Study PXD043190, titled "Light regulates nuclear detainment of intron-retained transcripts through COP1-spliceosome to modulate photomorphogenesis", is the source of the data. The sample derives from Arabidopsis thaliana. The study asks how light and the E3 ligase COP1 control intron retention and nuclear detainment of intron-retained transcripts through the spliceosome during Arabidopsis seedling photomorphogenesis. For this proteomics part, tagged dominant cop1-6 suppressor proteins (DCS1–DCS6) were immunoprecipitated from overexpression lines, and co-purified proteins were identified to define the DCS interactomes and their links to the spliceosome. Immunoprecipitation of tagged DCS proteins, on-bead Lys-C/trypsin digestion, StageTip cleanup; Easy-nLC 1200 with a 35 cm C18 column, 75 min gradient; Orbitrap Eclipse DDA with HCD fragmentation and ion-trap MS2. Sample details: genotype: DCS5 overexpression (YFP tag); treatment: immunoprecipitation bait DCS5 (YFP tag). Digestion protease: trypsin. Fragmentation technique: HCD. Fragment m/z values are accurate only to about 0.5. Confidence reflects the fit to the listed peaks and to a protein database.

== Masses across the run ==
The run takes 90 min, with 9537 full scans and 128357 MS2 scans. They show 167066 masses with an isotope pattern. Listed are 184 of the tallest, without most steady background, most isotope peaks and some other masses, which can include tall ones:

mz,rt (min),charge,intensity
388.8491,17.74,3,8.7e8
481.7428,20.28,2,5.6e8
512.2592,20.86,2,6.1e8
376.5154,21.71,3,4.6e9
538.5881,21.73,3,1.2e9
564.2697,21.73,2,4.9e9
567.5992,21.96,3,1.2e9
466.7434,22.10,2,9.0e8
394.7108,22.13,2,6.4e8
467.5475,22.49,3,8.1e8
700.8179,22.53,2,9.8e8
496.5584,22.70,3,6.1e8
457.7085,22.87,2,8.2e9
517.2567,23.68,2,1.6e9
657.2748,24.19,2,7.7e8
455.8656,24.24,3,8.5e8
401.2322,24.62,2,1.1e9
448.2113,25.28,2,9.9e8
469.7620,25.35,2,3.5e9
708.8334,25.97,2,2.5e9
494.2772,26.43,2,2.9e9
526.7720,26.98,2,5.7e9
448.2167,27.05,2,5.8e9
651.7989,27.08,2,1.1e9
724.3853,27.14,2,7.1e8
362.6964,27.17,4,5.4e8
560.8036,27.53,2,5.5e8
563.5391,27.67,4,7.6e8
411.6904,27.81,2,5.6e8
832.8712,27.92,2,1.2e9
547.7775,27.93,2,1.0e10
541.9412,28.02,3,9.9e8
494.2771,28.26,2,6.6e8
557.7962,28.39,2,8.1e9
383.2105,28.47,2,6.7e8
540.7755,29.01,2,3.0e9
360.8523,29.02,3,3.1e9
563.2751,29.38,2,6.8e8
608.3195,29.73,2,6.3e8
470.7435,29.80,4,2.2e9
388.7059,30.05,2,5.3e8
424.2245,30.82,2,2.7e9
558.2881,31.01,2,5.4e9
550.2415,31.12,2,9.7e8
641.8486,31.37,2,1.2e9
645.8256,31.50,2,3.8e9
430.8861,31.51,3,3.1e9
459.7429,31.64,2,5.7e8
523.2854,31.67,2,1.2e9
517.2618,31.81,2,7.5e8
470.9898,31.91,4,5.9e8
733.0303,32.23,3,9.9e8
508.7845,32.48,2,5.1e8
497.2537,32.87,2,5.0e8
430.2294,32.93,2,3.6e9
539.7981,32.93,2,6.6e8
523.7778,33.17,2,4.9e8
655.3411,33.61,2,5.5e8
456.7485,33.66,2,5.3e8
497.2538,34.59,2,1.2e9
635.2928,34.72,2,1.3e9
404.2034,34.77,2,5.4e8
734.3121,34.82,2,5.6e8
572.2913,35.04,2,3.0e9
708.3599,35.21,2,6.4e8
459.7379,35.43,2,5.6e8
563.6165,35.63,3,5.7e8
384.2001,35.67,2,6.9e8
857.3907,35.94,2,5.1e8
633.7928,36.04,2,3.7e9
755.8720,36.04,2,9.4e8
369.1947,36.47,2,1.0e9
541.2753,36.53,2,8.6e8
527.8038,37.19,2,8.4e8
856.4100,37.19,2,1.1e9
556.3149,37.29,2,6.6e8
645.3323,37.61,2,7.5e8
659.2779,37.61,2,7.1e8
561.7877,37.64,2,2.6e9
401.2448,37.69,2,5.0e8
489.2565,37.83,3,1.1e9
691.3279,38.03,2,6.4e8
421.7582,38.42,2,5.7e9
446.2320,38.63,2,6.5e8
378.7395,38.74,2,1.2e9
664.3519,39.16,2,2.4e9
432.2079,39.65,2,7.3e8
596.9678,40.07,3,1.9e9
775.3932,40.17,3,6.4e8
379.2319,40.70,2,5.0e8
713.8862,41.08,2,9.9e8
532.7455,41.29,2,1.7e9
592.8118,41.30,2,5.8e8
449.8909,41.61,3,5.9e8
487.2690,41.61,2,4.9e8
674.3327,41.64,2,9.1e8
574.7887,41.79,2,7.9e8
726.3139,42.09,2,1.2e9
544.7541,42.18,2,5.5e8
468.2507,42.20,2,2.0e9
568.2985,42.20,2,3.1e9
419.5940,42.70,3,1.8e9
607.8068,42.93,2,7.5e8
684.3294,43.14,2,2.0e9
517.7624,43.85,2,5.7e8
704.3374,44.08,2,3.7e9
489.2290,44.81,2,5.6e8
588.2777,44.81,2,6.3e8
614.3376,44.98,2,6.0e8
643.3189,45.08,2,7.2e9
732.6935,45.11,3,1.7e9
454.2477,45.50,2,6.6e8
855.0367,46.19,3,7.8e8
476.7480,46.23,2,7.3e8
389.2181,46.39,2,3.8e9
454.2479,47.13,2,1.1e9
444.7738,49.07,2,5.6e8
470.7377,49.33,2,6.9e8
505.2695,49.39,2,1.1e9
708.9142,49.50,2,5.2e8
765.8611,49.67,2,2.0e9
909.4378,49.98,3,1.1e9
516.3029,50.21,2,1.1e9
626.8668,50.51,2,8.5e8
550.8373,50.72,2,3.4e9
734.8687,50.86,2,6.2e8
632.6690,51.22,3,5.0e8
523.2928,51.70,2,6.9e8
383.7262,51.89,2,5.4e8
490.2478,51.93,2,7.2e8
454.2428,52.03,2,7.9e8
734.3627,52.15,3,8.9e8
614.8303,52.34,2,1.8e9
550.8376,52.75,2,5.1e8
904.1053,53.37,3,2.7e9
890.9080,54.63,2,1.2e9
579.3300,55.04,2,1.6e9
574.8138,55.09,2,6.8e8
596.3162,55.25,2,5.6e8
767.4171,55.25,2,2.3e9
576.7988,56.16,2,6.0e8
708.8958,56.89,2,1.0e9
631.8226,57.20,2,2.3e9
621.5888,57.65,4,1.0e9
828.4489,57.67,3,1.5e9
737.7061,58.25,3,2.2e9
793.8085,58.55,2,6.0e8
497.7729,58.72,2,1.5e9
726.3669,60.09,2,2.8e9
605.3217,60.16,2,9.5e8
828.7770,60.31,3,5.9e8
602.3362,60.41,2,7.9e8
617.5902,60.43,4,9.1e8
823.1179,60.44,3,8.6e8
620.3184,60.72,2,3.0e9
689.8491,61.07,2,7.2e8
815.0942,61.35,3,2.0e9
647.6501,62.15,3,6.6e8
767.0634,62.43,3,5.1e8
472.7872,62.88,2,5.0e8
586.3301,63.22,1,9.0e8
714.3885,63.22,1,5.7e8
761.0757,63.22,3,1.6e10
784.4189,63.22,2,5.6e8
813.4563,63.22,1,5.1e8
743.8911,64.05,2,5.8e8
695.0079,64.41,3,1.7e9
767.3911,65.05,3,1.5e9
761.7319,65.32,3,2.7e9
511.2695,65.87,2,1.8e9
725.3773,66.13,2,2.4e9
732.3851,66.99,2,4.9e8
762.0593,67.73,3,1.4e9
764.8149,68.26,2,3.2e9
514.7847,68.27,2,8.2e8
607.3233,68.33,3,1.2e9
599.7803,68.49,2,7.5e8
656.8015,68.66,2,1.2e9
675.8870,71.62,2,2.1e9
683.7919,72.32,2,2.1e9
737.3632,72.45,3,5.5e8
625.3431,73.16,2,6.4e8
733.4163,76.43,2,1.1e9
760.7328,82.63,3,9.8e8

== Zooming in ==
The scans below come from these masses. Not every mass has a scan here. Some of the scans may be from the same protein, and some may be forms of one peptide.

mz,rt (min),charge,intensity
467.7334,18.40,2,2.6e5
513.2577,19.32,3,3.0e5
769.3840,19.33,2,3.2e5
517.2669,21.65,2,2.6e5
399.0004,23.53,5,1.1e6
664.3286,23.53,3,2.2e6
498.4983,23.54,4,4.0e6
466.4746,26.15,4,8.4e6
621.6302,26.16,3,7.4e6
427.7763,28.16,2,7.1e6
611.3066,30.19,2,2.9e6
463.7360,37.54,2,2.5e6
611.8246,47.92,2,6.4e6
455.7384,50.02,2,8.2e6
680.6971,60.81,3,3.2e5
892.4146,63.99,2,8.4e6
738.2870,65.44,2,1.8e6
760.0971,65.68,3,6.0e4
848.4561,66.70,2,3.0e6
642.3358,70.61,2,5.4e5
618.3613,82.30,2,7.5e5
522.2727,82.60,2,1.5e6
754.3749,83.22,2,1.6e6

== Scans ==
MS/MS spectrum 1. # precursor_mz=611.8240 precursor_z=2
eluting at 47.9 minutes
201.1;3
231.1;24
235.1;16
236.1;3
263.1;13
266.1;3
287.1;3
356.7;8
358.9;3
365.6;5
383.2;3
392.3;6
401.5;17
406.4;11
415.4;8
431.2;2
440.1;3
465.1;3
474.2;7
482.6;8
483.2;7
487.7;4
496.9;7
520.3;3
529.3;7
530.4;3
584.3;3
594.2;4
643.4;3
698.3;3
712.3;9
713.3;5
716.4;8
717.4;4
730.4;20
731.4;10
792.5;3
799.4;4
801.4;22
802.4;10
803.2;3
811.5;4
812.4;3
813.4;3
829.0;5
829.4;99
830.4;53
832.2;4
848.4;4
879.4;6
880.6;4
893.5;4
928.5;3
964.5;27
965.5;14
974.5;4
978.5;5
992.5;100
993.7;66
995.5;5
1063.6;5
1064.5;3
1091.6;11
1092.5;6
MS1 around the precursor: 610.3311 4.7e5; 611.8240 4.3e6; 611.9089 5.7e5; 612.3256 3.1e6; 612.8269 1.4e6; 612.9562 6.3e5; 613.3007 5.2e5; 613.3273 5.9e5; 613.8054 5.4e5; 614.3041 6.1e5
Rank 1: ISRGDGGSVYVL, probability 0.99
Peak annotations:
- b10, 992.5
- b9, 829.4
- b10+i, 993.7
- b9+i, 830.4
- a10, 964.5
- y2, 231.1
- a9, 801.4
- b8, 730.4
- b11, 1091.6
- b8+i, 731.4
- b8-H2O, 712.3
- b8-H2O²⁺, 356.7
- b5, 529.3
- a11, 1063.6
- b9-H2O, 811.5
- b10-H2O, 974.5
- y9-H2O, 848.4
- b7, 643.4
- b2, 201.1
- b5+i, 530.4

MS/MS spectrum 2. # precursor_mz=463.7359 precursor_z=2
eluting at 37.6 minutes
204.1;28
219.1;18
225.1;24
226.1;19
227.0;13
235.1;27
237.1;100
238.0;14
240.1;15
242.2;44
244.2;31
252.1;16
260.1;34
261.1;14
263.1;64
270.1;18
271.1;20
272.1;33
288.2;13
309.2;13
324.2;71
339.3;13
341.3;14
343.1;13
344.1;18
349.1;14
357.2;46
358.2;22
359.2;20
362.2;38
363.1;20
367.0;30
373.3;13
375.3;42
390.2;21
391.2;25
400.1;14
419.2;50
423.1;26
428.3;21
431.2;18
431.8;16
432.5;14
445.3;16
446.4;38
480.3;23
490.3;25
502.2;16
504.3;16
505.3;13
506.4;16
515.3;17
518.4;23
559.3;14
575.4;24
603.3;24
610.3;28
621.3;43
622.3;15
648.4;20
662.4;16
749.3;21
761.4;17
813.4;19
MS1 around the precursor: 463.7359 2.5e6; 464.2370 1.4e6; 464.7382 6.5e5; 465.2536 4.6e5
Rank 1: LKDFVSAM[+15.9949], probability 0.99
Peak annotations:
- y2, 237.1
- y3, 324.2
- b3, 357.2
- b2, 242.2
- y4, 423.1
- b5, 603.3
- b2-NH3, 225.1
- y7, 813.4
- y2-H2O, 219.1
- b7, 761.4
- b4, 504.3
- b3-H2O, 339.3

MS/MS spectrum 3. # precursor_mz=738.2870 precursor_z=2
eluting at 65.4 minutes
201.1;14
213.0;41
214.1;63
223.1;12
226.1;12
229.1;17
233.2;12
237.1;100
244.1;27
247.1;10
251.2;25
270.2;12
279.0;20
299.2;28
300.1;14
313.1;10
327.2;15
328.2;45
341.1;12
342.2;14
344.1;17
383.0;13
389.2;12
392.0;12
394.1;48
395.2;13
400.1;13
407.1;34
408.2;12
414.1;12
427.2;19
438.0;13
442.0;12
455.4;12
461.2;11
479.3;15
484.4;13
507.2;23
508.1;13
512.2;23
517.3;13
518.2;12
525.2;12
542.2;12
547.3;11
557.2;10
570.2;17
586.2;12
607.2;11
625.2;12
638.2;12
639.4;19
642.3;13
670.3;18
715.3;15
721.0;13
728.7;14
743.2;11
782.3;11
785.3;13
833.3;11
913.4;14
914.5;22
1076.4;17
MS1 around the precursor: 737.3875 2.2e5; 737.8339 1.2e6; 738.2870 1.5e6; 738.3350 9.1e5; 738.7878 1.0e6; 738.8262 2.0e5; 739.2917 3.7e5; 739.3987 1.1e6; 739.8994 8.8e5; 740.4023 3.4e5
Rank 1: YDDLYDQYYSM, probability 0.99
Peak annotations:
- y2, 237.1
- b3, 394.1
- a2, 251.2
- b4, 507.2
- b2, 279.0
- b5, 670.3
- b8, 1076.4
- a4, 479.3
- b7, 913.4
- y3, 400.1
- b3+i, 395.2
- b6, 785.3

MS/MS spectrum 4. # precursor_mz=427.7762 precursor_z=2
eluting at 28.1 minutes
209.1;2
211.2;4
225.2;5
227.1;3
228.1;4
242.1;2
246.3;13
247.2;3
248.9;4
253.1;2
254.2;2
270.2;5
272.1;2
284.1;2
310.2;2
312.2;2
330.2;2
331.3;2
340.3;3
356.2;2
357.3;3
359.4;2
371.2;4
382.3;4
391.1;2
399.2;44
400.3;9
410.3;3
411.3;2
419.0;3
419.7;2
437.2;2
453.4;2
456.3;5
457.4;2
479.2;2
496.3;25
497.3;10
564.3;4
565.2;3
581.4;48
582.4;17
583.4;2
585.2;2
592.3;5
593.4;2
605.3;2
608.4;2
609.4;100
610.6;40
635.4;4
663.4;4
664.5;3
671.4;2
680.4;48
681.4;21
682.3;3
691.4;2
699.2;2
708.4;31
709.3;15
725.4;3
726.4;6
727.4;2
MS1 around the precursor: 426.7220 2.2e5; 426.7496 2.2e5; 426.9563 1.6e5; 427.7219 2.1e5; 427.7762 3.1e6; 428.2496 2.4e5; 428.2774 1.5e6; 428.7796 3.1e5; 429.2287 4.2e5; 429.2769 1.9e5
Rank 1: RIEPLVK, probability 0.98
Peak annotations:
- b5, 609.4
- b3, 399.2
- b5+i, 610.6
- b6, 708.4
- b4, 496.3
- b6+i, 709.3
- y2, 246.3
- b4+i, 497.3
- b3+i, 400.3
- b5-NH3, 592.3
- b2, 270.2
- y4, 456.3
- a3, 371.2
- b3-NH3, 382.3
- y2-H2O, 228.1
- b5-NH3+i, 593.4
- b6-NH3, 691.4

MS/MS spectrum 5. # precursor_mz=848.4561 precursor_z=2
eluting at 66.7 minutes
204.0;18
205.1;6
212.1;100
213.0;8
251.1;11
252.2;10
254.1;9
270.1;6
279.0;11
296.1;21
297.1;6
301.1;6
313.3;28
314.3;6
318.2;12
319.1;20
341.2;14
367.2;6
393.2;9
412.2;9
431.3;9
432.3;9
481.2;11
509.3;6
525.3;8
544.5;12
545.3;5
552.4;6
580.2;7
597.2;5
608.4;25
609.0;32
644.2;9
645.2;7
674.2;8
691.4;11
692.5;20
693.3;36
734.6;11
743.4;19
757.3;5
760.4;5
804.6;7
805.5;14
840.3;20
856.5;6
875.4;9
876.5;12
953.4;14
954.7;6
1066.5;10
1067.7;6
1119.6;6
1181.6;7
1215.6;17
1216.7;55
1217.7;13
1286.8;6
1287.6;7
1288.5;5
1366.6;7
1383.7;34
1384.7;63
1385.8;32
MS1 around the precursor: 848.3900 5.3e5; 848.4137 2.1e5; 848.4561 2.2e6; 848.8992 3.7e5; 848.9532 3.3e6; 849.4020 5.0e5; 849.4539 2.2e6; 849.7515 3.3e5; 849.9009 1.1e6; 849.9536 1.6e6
Rank 1: NPTPAPNEALFLLNGK, probability 0.99
Peak annotations:
- b2, 212.1
- y13, 1383.7
- b3, 313.3
- y11²⁺, 608.4
- b3-NH3, 296.1
- b7 or y13²⁺, 692.5
- y2, 204.0
- y11, 1215.6
- y5, 544.5
- y3, 318.2
- b5, 481.2
- y6, 691.4
- y12²⁺, 644.2
- b4-NH3, 393.2
- y8 or b9-NH3, 875.4
- y4, 431.3
- y7, 804.6
- y3-NH3, 301.1
- y12, 1286.8
- y5+i, 545.3

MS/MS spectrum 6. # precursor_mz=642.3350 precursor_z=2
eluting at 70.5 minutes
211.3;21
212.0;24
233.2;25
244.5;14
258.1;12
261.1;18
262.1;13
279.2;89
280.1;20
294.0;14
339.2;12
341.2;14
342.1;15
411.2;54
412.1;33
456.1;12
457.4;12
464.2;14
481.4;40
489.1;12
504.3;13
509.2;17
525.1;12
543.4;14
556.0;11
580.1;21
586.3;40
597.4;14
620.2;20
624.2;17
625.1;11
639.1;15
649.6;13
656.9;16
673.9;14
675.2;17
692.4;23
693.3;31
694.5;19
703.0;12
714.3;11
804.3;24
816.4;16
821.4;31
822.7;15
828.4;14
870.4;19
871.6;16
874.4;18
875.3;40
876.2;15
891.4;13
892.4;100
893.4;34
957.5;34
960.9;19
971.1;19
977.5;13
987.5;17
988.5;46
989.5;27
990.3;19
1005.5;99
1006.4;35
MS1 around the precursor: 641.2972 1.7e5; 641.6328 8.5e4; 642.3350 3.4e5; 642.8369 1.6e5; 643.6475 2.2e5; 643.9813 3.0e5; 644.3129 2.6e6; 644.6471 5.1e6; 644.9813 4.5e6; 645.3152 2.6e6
Against scan 5, this peptide measures about 412.24 Da lighter. The peaks in common include that scan's b2 and b5. Moved by the same mass: that scan's y6 to 279.2 (y2 here).
Rank 1: NPTPAPNEALFL, probability 0.99
Peak annotations:
- b9, 892.4
- b10, 1005.5
- y2, 279.2
- b10-NH3, 988.5
- b5, 481.4
- b9-NH3, 875.3
- b10+i, 1006.4
- b9+i, 893.4
- b8, 821.4
- b10-NH3+i, 989.5
- b8-NH3, 804.3
- b2, 212.0
- b7, 692.4
- y8 or b9-H2O, 874.4
- b10-H2O, 987.5
- b9-NH3+i, 876.2
- b5-NH3, 464.2

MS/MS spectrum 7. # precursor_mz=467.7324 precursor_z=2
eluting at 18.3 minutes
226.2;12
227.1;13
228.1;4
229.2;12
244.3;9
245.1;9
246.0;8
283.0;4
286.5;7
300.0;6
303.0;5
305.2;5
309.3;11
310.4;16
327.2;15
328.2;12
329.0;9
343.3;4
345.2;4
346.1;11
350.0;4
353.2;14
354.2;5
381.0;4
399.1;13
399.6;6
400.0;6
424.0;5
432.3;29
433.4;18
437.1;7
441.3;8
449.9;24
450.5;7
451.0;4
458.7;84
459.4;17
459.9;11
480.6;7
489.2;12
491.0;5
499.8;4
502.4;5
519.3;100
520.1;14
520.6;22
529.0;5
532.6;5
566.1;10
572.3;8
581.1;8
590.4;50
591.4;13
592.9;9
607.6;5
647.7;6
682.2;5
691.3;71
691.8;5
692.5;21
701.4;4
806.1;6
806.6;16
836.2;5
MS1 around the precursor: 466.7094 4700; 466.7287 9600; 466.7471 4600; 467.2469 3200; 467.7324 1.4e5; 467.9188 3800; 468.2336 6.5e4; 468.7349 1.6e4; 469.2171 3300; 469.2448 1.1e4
Rank 1: QDTASSVAR, probability 0.99
Peak annotations:
- y5, 519.3
- parent-H2O²⁺, 458.7
- y7, 691.3
- y6, 590.4
- y4, 432.3
- y8, 806.6
- b3-H2O, 327.2
- b2-NH3, 227.1
- y6+i, 591.4
- b2-H2O, 226.2
- y2-NH3, 229.2
- b2, 244.3
- b6-H2O or y6-H2O, 572.3
- y5-NH3, 502.4

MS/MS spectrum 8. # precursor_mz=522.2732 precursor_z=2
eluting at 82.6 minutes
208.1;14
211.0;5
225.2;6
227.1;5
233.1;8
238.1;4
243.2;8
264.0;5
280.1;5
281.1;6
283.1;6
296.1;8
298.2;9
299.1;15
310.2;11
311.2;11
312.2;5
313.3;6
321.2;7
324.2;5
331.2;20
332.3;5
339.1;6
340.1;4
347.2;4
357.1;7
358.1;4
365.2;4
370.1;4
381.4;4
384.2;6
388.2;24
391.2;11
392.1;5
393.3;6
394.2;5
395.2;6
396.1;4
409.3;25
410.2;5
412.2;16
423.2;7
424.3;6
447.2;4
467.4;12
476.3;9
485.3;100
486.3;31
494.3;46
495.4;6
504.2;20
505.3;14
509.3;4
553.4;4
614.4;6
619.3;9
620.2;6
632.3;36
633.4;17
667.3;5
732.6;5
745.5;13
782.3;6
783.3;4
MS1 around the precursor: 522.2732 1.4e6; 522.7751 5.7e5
Rank 1: unidentified

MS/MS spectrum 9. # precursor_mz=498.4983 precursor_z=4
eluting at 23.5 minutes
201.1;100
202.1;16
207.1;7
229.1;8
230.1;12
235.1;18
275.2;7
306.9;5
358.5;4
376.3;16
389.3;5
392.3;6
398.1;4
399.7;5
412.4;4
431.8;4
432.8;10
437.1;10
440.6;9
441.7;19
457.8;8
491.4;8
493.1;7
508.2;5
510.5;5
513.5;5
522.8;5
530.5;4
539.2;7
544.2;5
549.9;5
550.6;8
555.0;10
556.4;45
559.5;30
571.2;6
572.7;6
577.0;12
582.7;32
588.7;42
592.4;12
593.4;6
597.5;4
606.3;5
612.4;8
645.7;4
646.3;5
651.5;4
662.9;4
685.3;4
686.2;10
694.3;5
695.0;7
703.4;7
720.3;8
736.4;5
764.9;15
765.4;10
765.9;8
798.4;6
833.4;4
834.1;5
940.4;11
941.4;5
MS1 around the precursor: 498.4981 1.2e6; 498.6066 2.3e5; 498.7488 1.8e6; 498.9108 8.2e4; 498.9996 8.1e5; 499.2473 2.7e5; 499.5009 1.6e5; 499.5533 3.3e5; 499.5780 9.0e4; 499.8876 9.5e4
Rank 1: DLPHGGHLSHGYQTDTKK, probability 0.99
Peak annotations:
- a2, 201.1
- y15³⁺, 556.4
- y16³⁺, 588.7
- y10²⁺, 582.7
- y3, 376.3
- y14²⁺, 764.9
- y5, 592.4
- y8, 940.4
- b11²⁺, 555.0
- b2, 229.1
- b9²⁺, 457.8
- y6, 720.3
- y2, 275.2
- y5+i, 593.4
- y8+i, 941.4
- y13²⁺, 736.4
- y15²⁺, 833.4

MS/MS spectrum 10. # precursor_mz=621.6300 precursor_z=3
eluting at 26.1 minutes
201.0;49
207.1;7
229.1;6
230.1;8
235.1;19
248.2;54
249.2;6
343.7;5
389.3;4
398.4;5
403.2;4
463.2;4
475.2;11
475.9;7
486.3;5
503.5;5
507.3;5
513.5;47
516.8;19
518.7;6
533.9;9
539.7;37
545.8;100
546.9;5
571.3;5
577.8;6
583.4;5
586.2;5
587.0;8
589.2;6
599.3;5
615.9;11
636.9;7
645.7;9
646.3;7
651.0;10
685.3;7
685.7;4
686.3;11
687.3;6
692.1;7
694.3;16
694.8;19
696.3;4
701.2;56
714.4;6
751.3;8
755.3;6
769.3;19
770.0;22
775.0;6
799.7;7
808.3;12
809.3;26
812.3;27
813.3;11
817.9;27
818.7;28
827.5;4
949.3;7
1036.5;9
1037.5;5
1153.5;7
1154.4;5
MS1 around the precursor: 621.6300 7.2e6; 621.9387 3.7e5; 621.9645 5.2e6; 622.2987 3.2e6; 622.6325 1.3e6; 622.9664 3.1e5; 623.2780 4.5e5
Compared with scan 9, the neutral mass is about 128.10 Da lighter. Recurring here: scan 9's b2. Moved by the same mass, divided by the ion's charge: scan 9's y3 to 248.2 (y2 here), y8 to 812.3 (y7 here), y10²⁺ to 518.7 (y9²⁺ here), y14²⁺ to 701.2 (y13²⁺ here), y15²⁺ to 769.3 (y14²⁺ here).
Rank 1: DLPHGGHLSHGYQTDTK, probability 0.99
Peak annotations:
- y15³⁺ or b11-H2O²⁺, 545.8
- y13²⁺, 701.2
- y2, 248.2
- a2, 201.0
- y14³⁺, 513.5
- b15³⁺ or y15-H2O³⁺, 539.7
- y7, 812.3
- y15²⁺, 817.9
- y14²⁺, 769.3
- b15²⁺, 808.3
- y7+i, 813.3
- a7, 686.3
- parent-H2O³⁺, 615.9
- y8²⁺, 475.2
- y9, 1036.5
- y2-H2O, 230.1
- b7, 714.4
- b2, 229.1
- y6, 755.3
- y9²⁺, 518.7
- y9+i, 1037.5
- b4, 463.2
- b8, 827.5
- b7-H2O, 696.3

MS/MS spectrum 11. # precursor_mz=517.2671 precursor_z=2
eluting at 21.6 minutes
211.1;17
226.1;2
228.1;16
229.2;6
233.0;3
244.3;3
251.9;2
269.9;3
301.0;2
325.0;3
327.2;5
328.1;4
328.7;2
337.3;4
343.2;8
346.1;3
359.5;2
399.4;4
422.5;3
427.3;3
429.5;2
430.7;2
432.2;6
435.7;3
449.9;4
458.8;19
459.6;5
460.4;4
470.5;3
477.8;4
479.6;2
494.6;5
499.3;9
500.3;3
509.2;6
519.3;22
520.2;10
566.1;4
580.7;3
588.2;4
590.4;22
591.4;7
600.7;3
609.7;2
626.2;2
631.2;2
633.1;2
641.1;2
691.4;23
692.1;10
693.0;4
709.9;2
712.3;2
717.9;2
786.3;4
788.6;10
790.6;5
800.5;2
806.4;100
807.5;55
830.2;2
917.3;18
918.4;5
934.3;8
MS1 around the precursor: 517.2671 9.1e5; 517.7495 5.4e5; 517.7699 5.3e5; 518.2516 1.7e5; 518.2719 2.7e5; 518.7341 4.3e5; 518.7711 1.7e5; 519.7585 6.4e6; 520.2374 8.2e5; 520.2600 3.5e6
Against scan 7, this peptide measures about 99.07 Da heavier. Shared peaks include scan 7's y4, y5, y6, y7 and y8. Moved by the same mass: that scan's b2 to 343.2 (b3 here).
Rank 1: VQDTASSVAR, probability 0.99
Peak annotations:
- y8, 806.4
- y8+i, 807.5
- y7, 691.4
- y6, 590.4
- y5, 519.3
- y9-H2O²⁺, 458.8
- b2-NH3, 211.1
- b2, 228.1
- y5+i, 520.2
- b3, 343.2
- y6+i, 591.4
- y4, 432.2
- y3-H2O, 327.2
- b3-H2O, 325.0

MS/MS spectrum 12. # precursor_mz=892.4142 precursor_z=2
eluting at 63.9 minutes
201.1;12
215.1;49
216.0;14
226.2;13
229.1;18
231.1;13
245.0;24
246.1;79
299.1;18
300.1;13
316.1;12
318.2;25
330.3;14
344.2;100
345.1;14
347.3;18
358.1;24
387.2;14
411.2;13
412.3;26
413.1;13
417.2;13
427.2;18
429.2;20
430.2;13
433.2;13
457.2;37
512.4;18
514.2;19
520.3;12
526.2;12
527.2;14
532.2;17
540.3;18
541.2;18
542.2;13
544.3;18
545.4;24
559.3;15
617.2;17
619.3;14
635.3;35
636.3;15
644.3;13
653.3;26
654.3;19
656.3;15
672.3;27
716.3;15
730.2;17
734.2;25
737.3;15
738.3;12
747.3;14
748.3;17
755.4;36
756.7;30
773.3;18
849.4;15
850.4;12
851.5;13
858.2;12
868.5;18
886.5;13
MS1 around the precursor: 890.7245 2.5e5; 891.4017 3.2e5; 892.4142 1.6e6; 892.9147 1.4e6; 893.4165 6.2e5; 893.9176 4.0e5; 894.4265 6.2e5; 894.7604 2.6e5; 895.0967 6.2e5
Rank 1: VDEISQTIDSDSFTVQ, probability 0.99
Peak annotations:
- b3, 344.2
- y2, 246.1
- b2, 215.1
- b4, 457.2
- b7-H2O, 755.4
- b6, 672.3
- a4, 429.2
- b5, 544.3
- y3, 347.3
- y2-NH3, 229.1
- b8-H2O, 868.5
- b7, 773.3
- a6, 644.3
- b8, 886.5
- a3, 316.1
- b5-H2O, 526.2

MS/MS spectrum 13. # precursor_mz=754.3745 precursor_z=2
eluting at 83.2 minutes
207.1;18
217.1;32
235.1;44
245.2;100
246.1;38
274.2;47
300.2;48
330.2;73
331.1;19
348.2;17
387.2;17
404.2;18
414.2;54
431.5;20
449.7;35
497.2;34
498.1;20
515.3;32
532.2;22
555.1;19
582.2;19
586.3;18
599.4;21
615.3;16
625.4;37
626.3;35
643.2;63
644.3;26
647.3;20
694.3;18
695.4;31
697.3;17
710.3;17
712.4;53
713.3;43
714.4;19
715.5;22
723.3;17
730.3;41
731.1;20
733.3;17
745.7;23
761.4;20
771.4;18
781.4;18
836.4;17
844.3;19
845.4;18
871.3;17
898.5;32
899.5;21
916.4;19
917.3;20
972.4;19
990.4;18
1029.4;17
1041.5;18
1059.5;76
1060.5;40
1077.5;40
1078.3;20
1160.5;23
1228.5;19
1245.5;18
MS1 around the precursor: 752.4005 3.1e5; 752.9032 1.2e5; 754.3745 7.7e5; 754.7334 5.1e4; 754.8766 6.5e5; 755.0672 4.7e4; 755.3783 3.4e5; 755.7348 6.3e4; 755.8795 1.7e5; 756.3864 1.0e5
Rank 1: FSLPSDNTQSWLL, probability 0.99
Peak annotations:
- y2, 245.2
- b10-H2O, 1059.5
- b3-H2O, 330.2
- b2, 235.1
- b10, 1077.5
- b10-H2O+i, 1060.5
- b2-H2O, 217.1
- y10, 1160.5
- b5, 532.2
- y3, 431.5
- b10+i, 1078.3
- b6, 647.3
- b7, 761.4
- b9-H2O, 972.4
- b8-H2O or y7-NH3, 844.3
- b11-H2O, 1245.5
- b9, 990.4
- a2, 207.1
- b3, 348.2

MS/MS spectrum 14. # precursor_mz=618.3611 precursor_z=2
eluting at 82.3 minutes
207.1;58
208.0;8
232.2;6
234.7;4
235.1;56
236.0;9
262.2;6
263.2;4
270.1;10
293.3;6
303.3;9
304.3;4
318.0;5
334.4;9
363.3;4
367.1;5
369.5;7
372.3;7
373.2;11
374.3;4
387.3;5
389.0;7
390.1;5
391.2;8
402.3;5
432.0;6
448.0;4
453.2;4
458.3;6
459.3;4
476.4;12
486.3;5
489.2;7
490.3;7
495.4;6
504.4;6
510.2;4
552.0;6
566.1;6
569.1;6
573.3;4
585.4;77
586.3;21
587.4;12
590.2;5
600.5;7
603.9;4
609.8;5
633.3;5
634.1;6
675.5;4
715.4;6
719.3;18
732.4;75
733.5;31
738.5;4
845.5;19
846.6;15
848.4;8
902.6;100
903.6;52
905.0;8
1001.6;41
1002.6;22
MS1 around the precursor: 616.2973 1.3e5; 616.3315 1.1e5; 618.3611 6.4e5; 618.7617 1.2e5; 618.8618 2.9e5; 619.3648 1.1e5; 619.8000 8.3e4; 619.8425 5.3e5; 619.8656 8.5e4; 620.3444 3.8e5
Rank 1: SFVGLFPLLSR, probability 0.99
Peak annotations:
- y8, 902.6
- y5, 585.4
- y6, 732.4
- a2, 207.1
- b2, 235.1
- y8+i, 903.6
- y9, 1001.6
- y6+i, 733.5
- y9+i, 1002.6
- y5+i, 586.3
- y7, 845.5
- b4-H2O, 373.2
- b4, 391.2
- b5, 504.4
- y2, 262.2
- y6-NH3, 715.4
- b5-H2O, 486.3
- b6-H2O, 633.3
- a4, 363.3

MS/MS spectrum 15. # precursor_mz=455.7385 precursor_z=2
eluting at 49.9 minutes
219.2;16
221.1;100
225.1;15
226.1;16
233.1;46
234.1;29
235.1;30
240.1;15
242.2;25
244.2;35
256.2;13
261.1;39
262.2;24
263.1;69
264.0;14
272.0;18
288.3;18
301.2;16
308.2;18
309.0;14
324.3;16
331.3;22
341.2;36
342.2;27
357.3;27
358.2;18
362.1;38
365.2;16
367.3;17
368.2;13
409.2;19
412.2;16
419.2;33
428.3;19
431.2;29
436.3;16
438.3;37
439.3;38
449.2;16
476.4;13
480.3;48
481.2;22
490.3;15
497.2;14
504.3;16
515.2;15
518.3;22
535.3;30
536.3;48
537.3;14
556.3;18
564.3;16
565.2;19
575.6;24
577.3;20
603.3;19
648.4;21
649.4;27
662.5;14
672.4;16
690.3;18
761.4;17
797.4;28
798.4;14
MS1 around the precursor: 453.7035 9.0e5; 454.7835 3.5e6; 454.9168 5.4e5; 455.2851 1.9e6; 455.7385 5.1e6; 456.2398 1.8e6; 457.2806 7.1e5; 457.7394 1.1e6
Compared with scan 2, the neutral mass is about 15.99 Da lighter. The peaks in common include scan 2's b2, b3, b4, b5 and b7. Shifted by that mass: that scan's y2 to 221.1, y3 to 308.2, y7 to 797.4.
Rank 1: LKDFVSAM, probability 0.99
Peak annotations:
- y2, 221.1
- y7, 797.4
- b3, 357.3
- b2, 242.2
- b5, 603.3
- b6, 690.3
- y3, 308.2
- b7, 761.4
- b4, 504.3
- b6-H2O, 672.4
- b2-NH3, 225.1
- y7+i, 798.4

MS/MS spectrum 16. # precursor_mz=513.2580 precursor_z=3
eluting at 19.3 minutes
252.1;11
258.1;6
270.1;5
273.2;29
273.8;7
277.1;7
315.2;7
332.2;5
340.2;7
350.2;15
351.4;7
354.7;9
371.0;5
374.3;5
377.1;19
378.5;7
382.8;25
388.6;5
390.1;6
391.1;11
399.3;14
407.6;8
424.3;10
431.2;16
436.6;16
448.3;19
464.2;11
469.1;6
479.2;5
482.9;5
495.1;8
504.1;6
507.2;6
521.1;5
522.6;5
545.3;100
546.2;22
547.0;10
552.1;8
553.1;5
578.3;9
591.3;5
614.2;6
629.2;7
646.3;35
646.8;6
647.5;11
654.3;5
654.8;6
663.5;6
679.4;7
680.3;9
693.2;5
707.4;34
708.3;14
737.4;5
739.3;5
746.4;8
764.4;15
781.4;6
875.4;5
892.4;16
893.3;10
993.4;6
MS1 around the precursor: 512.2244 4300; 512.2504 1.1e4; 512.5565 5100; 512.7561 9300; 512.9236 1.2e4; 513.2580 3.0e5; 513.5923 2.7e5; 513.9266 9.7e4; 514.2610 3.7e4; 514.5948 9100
Rank 1: VIHNGGEGQTPATEK, probability 0.99
Peak annotations:
- y5, 545.3
- y6, 646.3
- b7, 707.4
- y5²⁺, 273.2
- b8²⁺, 382.8
- y5+i, 546.2
- y3, 377.1
- y4, 448.3
- y4-NH3, 431.2
- b9, 892.4
- b8, 764.4
- b3, 350.2
- b7+i, 708.3
- b4, 464.2
- b9+i, 893.3
- b6, 578.3
- b10, 993.4
- y13²⁺, 663.5
- b9-NH3, 875.4
- b3-H2O, 332.2

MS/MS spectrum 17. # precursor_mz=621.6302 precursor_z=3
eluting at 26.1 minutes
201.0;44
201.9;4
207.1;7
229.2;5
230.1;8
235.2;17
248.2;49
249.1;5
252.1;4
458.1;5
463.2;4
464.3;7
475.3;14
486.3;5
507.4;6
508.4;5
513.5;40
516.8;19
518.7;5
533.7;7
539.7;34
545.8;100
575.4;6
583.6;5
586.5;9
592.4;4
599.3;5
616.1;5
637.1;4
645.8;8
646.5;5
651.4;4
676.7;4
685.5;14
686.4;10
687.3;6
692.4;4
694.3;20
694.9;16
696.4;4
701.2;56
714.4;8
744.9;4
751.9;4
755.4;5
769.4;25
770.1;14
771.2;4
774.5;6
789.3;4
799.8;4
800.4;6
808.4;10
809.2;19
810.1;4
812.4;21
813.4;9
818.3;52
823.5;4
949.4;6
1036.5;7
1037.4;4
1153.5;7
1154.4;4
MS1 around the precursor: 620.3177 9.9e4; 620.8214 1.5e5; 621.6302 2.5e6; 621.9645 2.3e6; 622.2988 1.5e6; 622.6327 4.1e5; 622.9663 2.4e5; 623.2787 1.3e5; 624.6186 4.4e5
The same precursor as scan 10 and at about the same time. Recurring here: that scan's y7, y8²⁺, y9, y9²⁺, y13²⁺, y14²⁺, y14³⁺ and y15²⁺.
Rank 1: DLPHGGHLSHGYQTDTK, probability 0.99
Peak annotations:
- y15³⁺ or b11-H2O²⁺, 545.8
- y13²⁺, 701.2
- y15²⁺, 818.3
- y2, 248.2
- a2, 201.0
- y14³⁺, 513.5
- b15³⁺ or y15-H2O³⁺, 539.7
- y14²⁺, 769.4
- y7, 812.4
- y8²⁺, 475.3
- b15²⁺, 808.4
- y7+i, 813.4
- y2-H2O, 230.1
- b7, 714.4
- y9, 1036.5
- y4, 464.3
- y8, 949.4
- b2, 229.2
- y6, 755.4
- y9²⁺, 518.7
- b7-H2O, 696.4
- b4, 463.2
- y9+i, 1037.4
- y5, 592.4

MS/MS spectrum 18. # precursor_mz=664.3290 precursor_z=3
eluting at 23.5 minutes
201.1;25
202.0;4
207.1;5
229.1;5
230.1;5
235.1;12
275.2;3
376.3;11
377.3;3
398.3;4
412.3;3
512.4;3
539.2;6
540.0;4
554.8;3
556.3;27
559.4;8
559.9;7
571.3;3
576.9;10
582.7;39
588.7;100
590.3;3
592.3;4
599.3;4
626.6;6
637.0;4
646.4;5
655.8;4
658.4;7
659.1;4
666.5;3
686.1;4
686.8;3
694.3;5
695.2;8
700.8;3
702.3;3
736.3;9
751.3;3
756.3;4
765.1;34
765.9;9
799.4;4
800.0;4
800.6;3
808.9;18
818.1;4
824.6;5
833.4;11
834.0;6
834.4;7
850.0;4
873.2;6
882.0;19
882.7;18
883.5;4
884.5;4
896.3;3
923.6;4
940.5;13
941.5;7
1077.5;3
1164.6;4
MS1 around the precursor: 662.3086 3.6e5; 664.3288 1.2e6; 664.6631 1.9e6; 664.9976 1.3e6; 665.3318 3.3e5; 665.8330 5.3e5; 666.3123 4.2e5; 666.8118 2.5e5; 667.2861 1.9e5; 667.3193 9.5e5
The same neutral mass as scan 9, at another charge and at about the same time. Shared peaks include scan 9's y5, y8, y10²⁺, y13²⁺, y14²⁺, y15²⁺, y15³⁺ and y16³⁺.
Rank 1: DLPHGGHLSHGYQTDTKK, probability 0.99
Peak annotations:
- y16³⁺, 588.7
- y10²⁺, 582.7
- y14²⁺, 765.1
- y15³⁺, 556.3
- a2, 201.1
- y16²⁺, 882.0
- y8, 940.5
- y3, 376.3
- y15²⁺, 833.4
- y13²⁺, 736.3
- b6-H2O, 559.4
- y8+i, 941.5
- b2, 229.1
- y10, 1164.6
- y5, 592.3
- y3+i, 377.3
- b11²⁺, 554.8
- y2, 275.2
- y9, 1077.5

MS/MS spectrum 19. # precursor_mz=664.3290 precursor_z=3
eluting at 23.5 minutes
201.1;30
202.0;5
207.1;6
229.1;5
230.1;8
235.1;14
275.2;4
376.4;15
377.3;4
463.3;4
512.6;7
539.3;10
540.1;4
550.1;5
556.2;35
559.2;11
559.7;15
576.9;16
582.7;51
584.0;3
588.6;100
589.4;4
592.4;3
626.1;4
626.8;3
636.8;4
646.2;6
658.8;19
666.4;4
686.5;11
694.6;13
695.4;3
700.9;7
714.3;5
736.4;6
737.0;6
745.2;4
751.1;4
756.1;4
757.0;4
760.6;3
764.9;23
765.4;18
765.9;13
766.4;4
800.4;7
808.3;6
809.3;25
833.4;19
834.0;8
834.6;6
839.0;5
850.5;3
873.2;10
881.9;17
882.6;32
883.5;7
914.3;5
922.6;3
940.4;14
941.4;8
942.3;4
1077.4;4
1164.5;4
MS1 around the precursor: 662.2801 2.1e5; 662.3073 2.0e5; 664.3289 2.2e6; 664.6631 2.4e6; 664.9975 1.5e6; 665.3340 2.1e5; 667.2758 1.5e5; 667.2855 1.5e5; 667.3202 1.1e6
Same precursor as scan 18 and at about the same time. The peaks in common include that scan's y10, y10²⁺, y13²⁺, y14²⁺, y15²⁺, y15³⁺, y16²⁺ and y16³⁺.
Rank 1: DLPHGGHLSHGYQTDTKK, probability 0.99
Peak annotations:
- y16³⁺, 588.6
- y10²⁺, 582.7
- y15³⁺, 556.2
- a2, 201.1
- b8-H2O, 809.3
- y14²⁺, 764.9
- y15²⁺, 833.4
- y16²⁺, 881.9
- y3, 376.4
- y8, 940.4
- b6-H2O, 559.2
- y9²⁺, 539.3
- y16-H2O²⁺, 873.2
- y8+i, 941.4
- b15²⁺, 808.3
- y13²⁺, 736.4
- b2, 229.1
- b7, 714.3
- b9, 914.3
- b14²⁺, 751.1
- y2, 275.2
- y3+i, 377.3
- y10, 1164.5
- b4, 463.3
- y9, 1077.4
- y5, 592.4

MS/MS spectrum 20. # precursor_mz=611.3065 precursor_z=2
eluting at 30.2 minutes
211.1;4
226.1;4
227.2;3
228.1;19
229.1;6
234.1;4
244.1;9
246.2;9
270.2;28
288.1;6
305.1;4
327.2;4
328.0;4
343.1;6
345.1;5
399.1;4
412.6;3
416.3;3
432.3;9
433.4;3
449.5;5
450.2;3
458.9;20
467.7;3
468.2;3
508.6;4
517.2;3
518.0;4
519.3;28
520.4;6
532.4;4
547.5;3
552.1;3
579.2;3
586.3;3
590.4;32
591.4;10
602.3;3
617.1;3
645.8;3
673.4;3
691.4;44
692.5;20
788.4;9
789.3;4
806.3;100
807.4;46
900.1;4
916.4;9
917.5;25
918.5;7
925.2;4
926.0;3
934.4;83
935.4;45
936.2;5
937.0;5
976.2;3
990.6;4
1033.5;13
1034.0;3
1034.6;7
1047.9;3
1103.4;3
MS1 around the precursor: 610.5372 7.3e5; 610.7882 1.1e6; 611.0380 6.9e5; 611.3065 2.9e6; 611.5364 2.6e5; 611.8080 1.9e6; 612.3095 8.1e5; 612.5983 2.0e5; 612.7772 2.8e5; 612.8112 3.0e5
Against scan 11, this peptide measures about 188.08 Da heavier. Recurring here: scan 11's y4, y5, y6, y7 and y8. Shifted by that mass: that scan's b2 to 416.3 (b4 here).
Rank 1: TSVQDTASSVAR, probability 0.99
Peak annotations:
- y8, 806.3
- y9, 934.4
- y8+i, 807.4
- y9+i, 935.4
- y7, 691.4
- y6, 590.4
- b3-H2O, 270.2
- y5, 519.3
- y9-NH3, 917.5
- y9-H2O²⁺, 458.9
- y7+i, 692.5
- y2-H2O, 228.1
- y10, 1033.5
- y6+i, 591.4
- y8-H2O, 788.4
- y9-H2O, 916.4
- y2, 246.2
- y4, 432.3
- y9-NH3+i, 918.5
- y5+i, 520.4
- b3, 288.1
- y3, 345.1
- y3-H2O, 327.2
- b4-NH3, 399.1
- parent-H2O²⁺, 602.3
- b4, 416.3
- y9²⁺, 467.7
- y7-H2O, 673.4
- y4+i, 433.4
- y10²⁺, 517.2

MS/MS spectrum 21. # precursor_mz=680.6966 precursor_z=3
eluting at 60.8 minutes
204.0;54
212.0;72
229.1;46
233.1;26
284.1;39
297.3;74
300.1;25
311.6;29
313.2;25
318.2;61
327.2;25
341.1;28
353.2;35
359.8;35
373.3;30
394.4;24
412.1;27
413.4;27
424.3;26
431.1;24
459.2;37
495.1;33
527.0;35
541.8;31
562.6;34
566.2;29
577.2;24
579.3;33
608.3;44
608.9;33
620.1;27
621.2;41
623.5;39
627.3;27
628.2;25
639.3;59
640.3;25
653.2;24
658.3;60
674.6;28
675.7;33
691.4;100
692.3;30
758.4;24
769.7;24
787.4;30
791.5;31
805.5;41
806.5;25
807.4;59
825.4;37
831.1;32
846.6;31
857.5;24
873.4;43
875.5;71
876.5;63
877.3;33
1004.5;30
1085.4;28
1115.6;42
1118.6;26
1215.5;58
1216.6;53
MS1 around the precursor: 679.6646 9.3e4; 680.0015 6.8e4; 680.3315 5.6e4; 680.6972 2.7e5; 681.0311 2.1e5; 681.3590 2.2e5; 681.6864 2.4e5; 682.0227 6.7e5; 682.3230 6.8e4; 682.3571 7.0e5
Relative to scan 5, this peptide measures about 344.17 Da heavier. Recurring here: that scan's y2, y3, y6 and y11²⁺. Shifted by that mass: that scan's b5 to 825.4 (b8 here).
Rank 1: ESKNPTPAPNEALFLLNGK, probability 0.99
Peak annotations:
- y6, 691.4
- y8, 875.5
- y3, 318.2
- y2, 204.0
- y11²⁺, 608.3
- b15²⁺, 805.5
- b8, 825.4
- b4, 459.2
- y15²⁺, 791.5
- y9, 1004.5
- y6+i, 692.3
- b8²⁺, 413.4
- y10, 1118.6
- b3-H2O, 327.2
- y3-H2O, 300.1
- y4 or a4, 431.1
- y8-H2O, 857.5

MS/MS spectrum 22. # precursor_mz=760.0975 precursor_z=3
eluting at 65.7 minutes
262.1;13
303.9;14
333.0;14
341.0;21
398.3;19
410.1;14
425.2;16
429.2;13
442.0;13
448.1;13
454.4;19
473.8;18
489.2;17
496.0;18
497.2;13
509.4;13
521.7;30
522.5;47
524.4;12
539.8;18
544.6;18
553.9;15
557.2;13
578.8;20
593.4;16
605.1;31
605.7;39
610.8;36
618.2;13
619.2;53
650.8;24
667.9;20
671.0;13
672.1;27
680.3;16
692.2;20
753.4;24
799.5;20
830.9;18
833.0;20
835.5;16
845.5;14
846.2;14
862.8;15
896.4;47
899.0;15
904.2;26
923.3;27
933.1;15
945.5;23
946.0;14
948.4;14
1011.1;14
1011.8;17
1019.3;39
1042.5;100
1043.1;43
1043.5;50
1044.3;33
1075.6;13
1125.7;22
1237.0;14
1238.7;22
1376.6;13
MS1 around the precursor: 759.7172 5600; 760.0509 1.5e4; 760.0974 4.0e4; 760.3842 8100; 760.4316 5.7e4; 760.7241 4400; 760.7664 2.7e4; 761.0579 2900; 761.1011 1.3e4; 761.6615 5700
Rank 1: KGSVGIKPENLLPVDIPSTWK, probability 0.99
Peak annotations:
- y9, 1042.5
- b12²⁺, 619.2
- b9, 896.4
- y9²⁺, 521.7
- b18²⁺, 923.3
- y8, 945.5
- y10²⁺, 578.8
- b13²⁺, 667.9
- y12²⁺, 692.2
- b16²⁺, 830.9
- y2, 333.0
- y7, 846.2
- y5, 618.2
- y20²⁺, 1075.6
- b5, 429.2
- b6-H2O, 524.4

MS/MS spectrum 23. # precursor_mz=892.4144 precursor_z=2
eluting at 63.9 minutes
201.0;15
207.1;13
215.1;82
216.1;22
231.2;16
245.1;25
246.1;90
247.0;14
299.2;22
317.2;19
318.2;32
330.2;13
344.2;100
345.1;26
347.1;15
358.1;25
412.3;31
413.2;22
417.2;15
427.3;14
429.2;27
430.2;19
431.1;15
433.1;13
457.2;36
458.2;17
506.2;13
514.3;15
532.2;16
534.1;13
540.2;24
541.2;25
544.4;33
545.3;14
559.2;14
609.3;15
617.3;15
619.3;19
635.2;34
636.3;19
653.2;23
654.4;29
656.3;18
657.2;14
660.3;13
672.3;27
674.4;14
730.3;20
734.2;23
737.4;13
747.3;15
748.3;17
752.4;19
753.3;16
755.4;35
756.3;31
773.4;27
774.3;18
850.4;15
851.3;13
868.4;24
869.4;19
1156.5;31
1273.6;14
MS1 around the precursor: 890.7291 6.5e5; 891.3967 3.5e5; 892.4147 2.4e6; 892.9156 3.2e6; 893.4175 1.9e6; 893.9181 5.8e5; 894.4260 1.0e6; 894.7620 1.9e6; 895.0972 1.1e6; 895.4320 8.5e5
Same precursor as scan 12 and at about the same time. Shared peaks include that scan's b2, b3, b4, b5, b6, b7, y2 and y3.
Rank 1: VDEISQTIDSDSFTVQ, probability 0.99
Peak annotations:
- b3, 344.2
- y2, 246.1
- b2, 215.1
- b4, 457.2
- b7-H2O, 755.4
- b5, 544.4
- b6-H2O, 654.4
- a4, 429.2
- b6, 672.3
- b7, 773.4
- b8-H2O, 868.4
- y3, 347.1
- b5+i, 545.3
- b12-NH3, 1273.6
- y3-NH3, 330.2

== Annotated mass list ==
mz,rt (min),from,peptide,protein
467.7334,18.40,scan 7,QDTASSVAR,PAP1 (or a close relative)
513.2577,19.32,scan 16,VIHNGGEGQTPATEK,Dentin sialophosphoprotein-like protein (Q9M1S4)
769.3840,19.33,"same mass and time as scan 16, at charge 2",VIHNGGEGQTPATEK,Dentin sialophosphoprotein-like protein (Q9M1S4)
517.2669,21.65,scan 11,VQDTASSVAR,PAP1 (or a close relative)
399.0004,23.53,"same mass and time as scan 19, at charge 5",DLPHGGHLSHGYQTDTKK,SHM1 (or a close relative)
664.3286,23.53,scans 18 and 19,DLPHGGHLSHGYQTDTKK,SHM1 (or a close relative)
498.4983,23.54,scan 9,DLPHGGHLSHGYQTDTKK,SHM1 (or a close relative)
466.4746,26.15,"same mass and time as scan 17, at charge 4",DLPHGGHLSHGYQTDTK,SHM1 (or a close relative)
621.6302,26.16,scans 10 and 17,DLPHGGHLSHGYQTDTK,SHM1 (or a close relative)
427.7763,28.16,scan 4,RIEPLVK,PAP1
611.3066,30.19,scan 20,TSVQDTASSVAR,PAP1 (or a close relative)
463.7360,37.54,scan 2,LKDFVSAM[+15.9949],SHM1
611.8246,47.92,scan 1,ISRGDGGSVYVL,PAP1
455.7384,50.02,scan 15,LKDFVSAM,SHM1
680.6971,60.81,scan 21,ESKNPTPAPNEALFLLNGK,PAP1
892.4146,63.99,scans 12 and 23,VDEISQTIDSDSFTVQ,PAP1
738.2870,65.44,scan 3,YDDLYDQYYSM,QCR7-1
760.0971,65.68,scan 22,KGSVGIKPENLLPVDIPSTWK,AKR4C9
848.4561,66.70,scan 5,NPTPAPNEALFLLNGK,PAP1
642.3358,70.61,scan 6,NPTPAPNEALFL,PAP1
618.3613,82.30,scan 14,SFVGLFPLLSR,PAP1
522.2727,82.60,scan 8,unknown,-
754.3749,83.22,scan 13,FSLPSDNTQSWLL,PAP1

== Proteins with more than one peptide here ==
- Scans 1, 4, 5, 6, 7, 11, 12, 13, 14, 20, 21 and 23: 11 peptides of Probable plastid-lipid-associated protein 1, chloroplastic (PAP1, O81439). These scans cover residues 127-145, 152-185, 254-265, 275-287 and 297-308 of its 318 residues. 3 of the peptides could also come from a close relative.
- Scans 2, 9, 10, 15, 17, 18 and 19: 3 peptides of Serine hydroxymethyltransferase 1, mitochondrial (SHM1, Q9SZJ5). These scans cover residues 171-188 and 472-479 of its 517 residues. 2 of the peptides could also come from a close relative.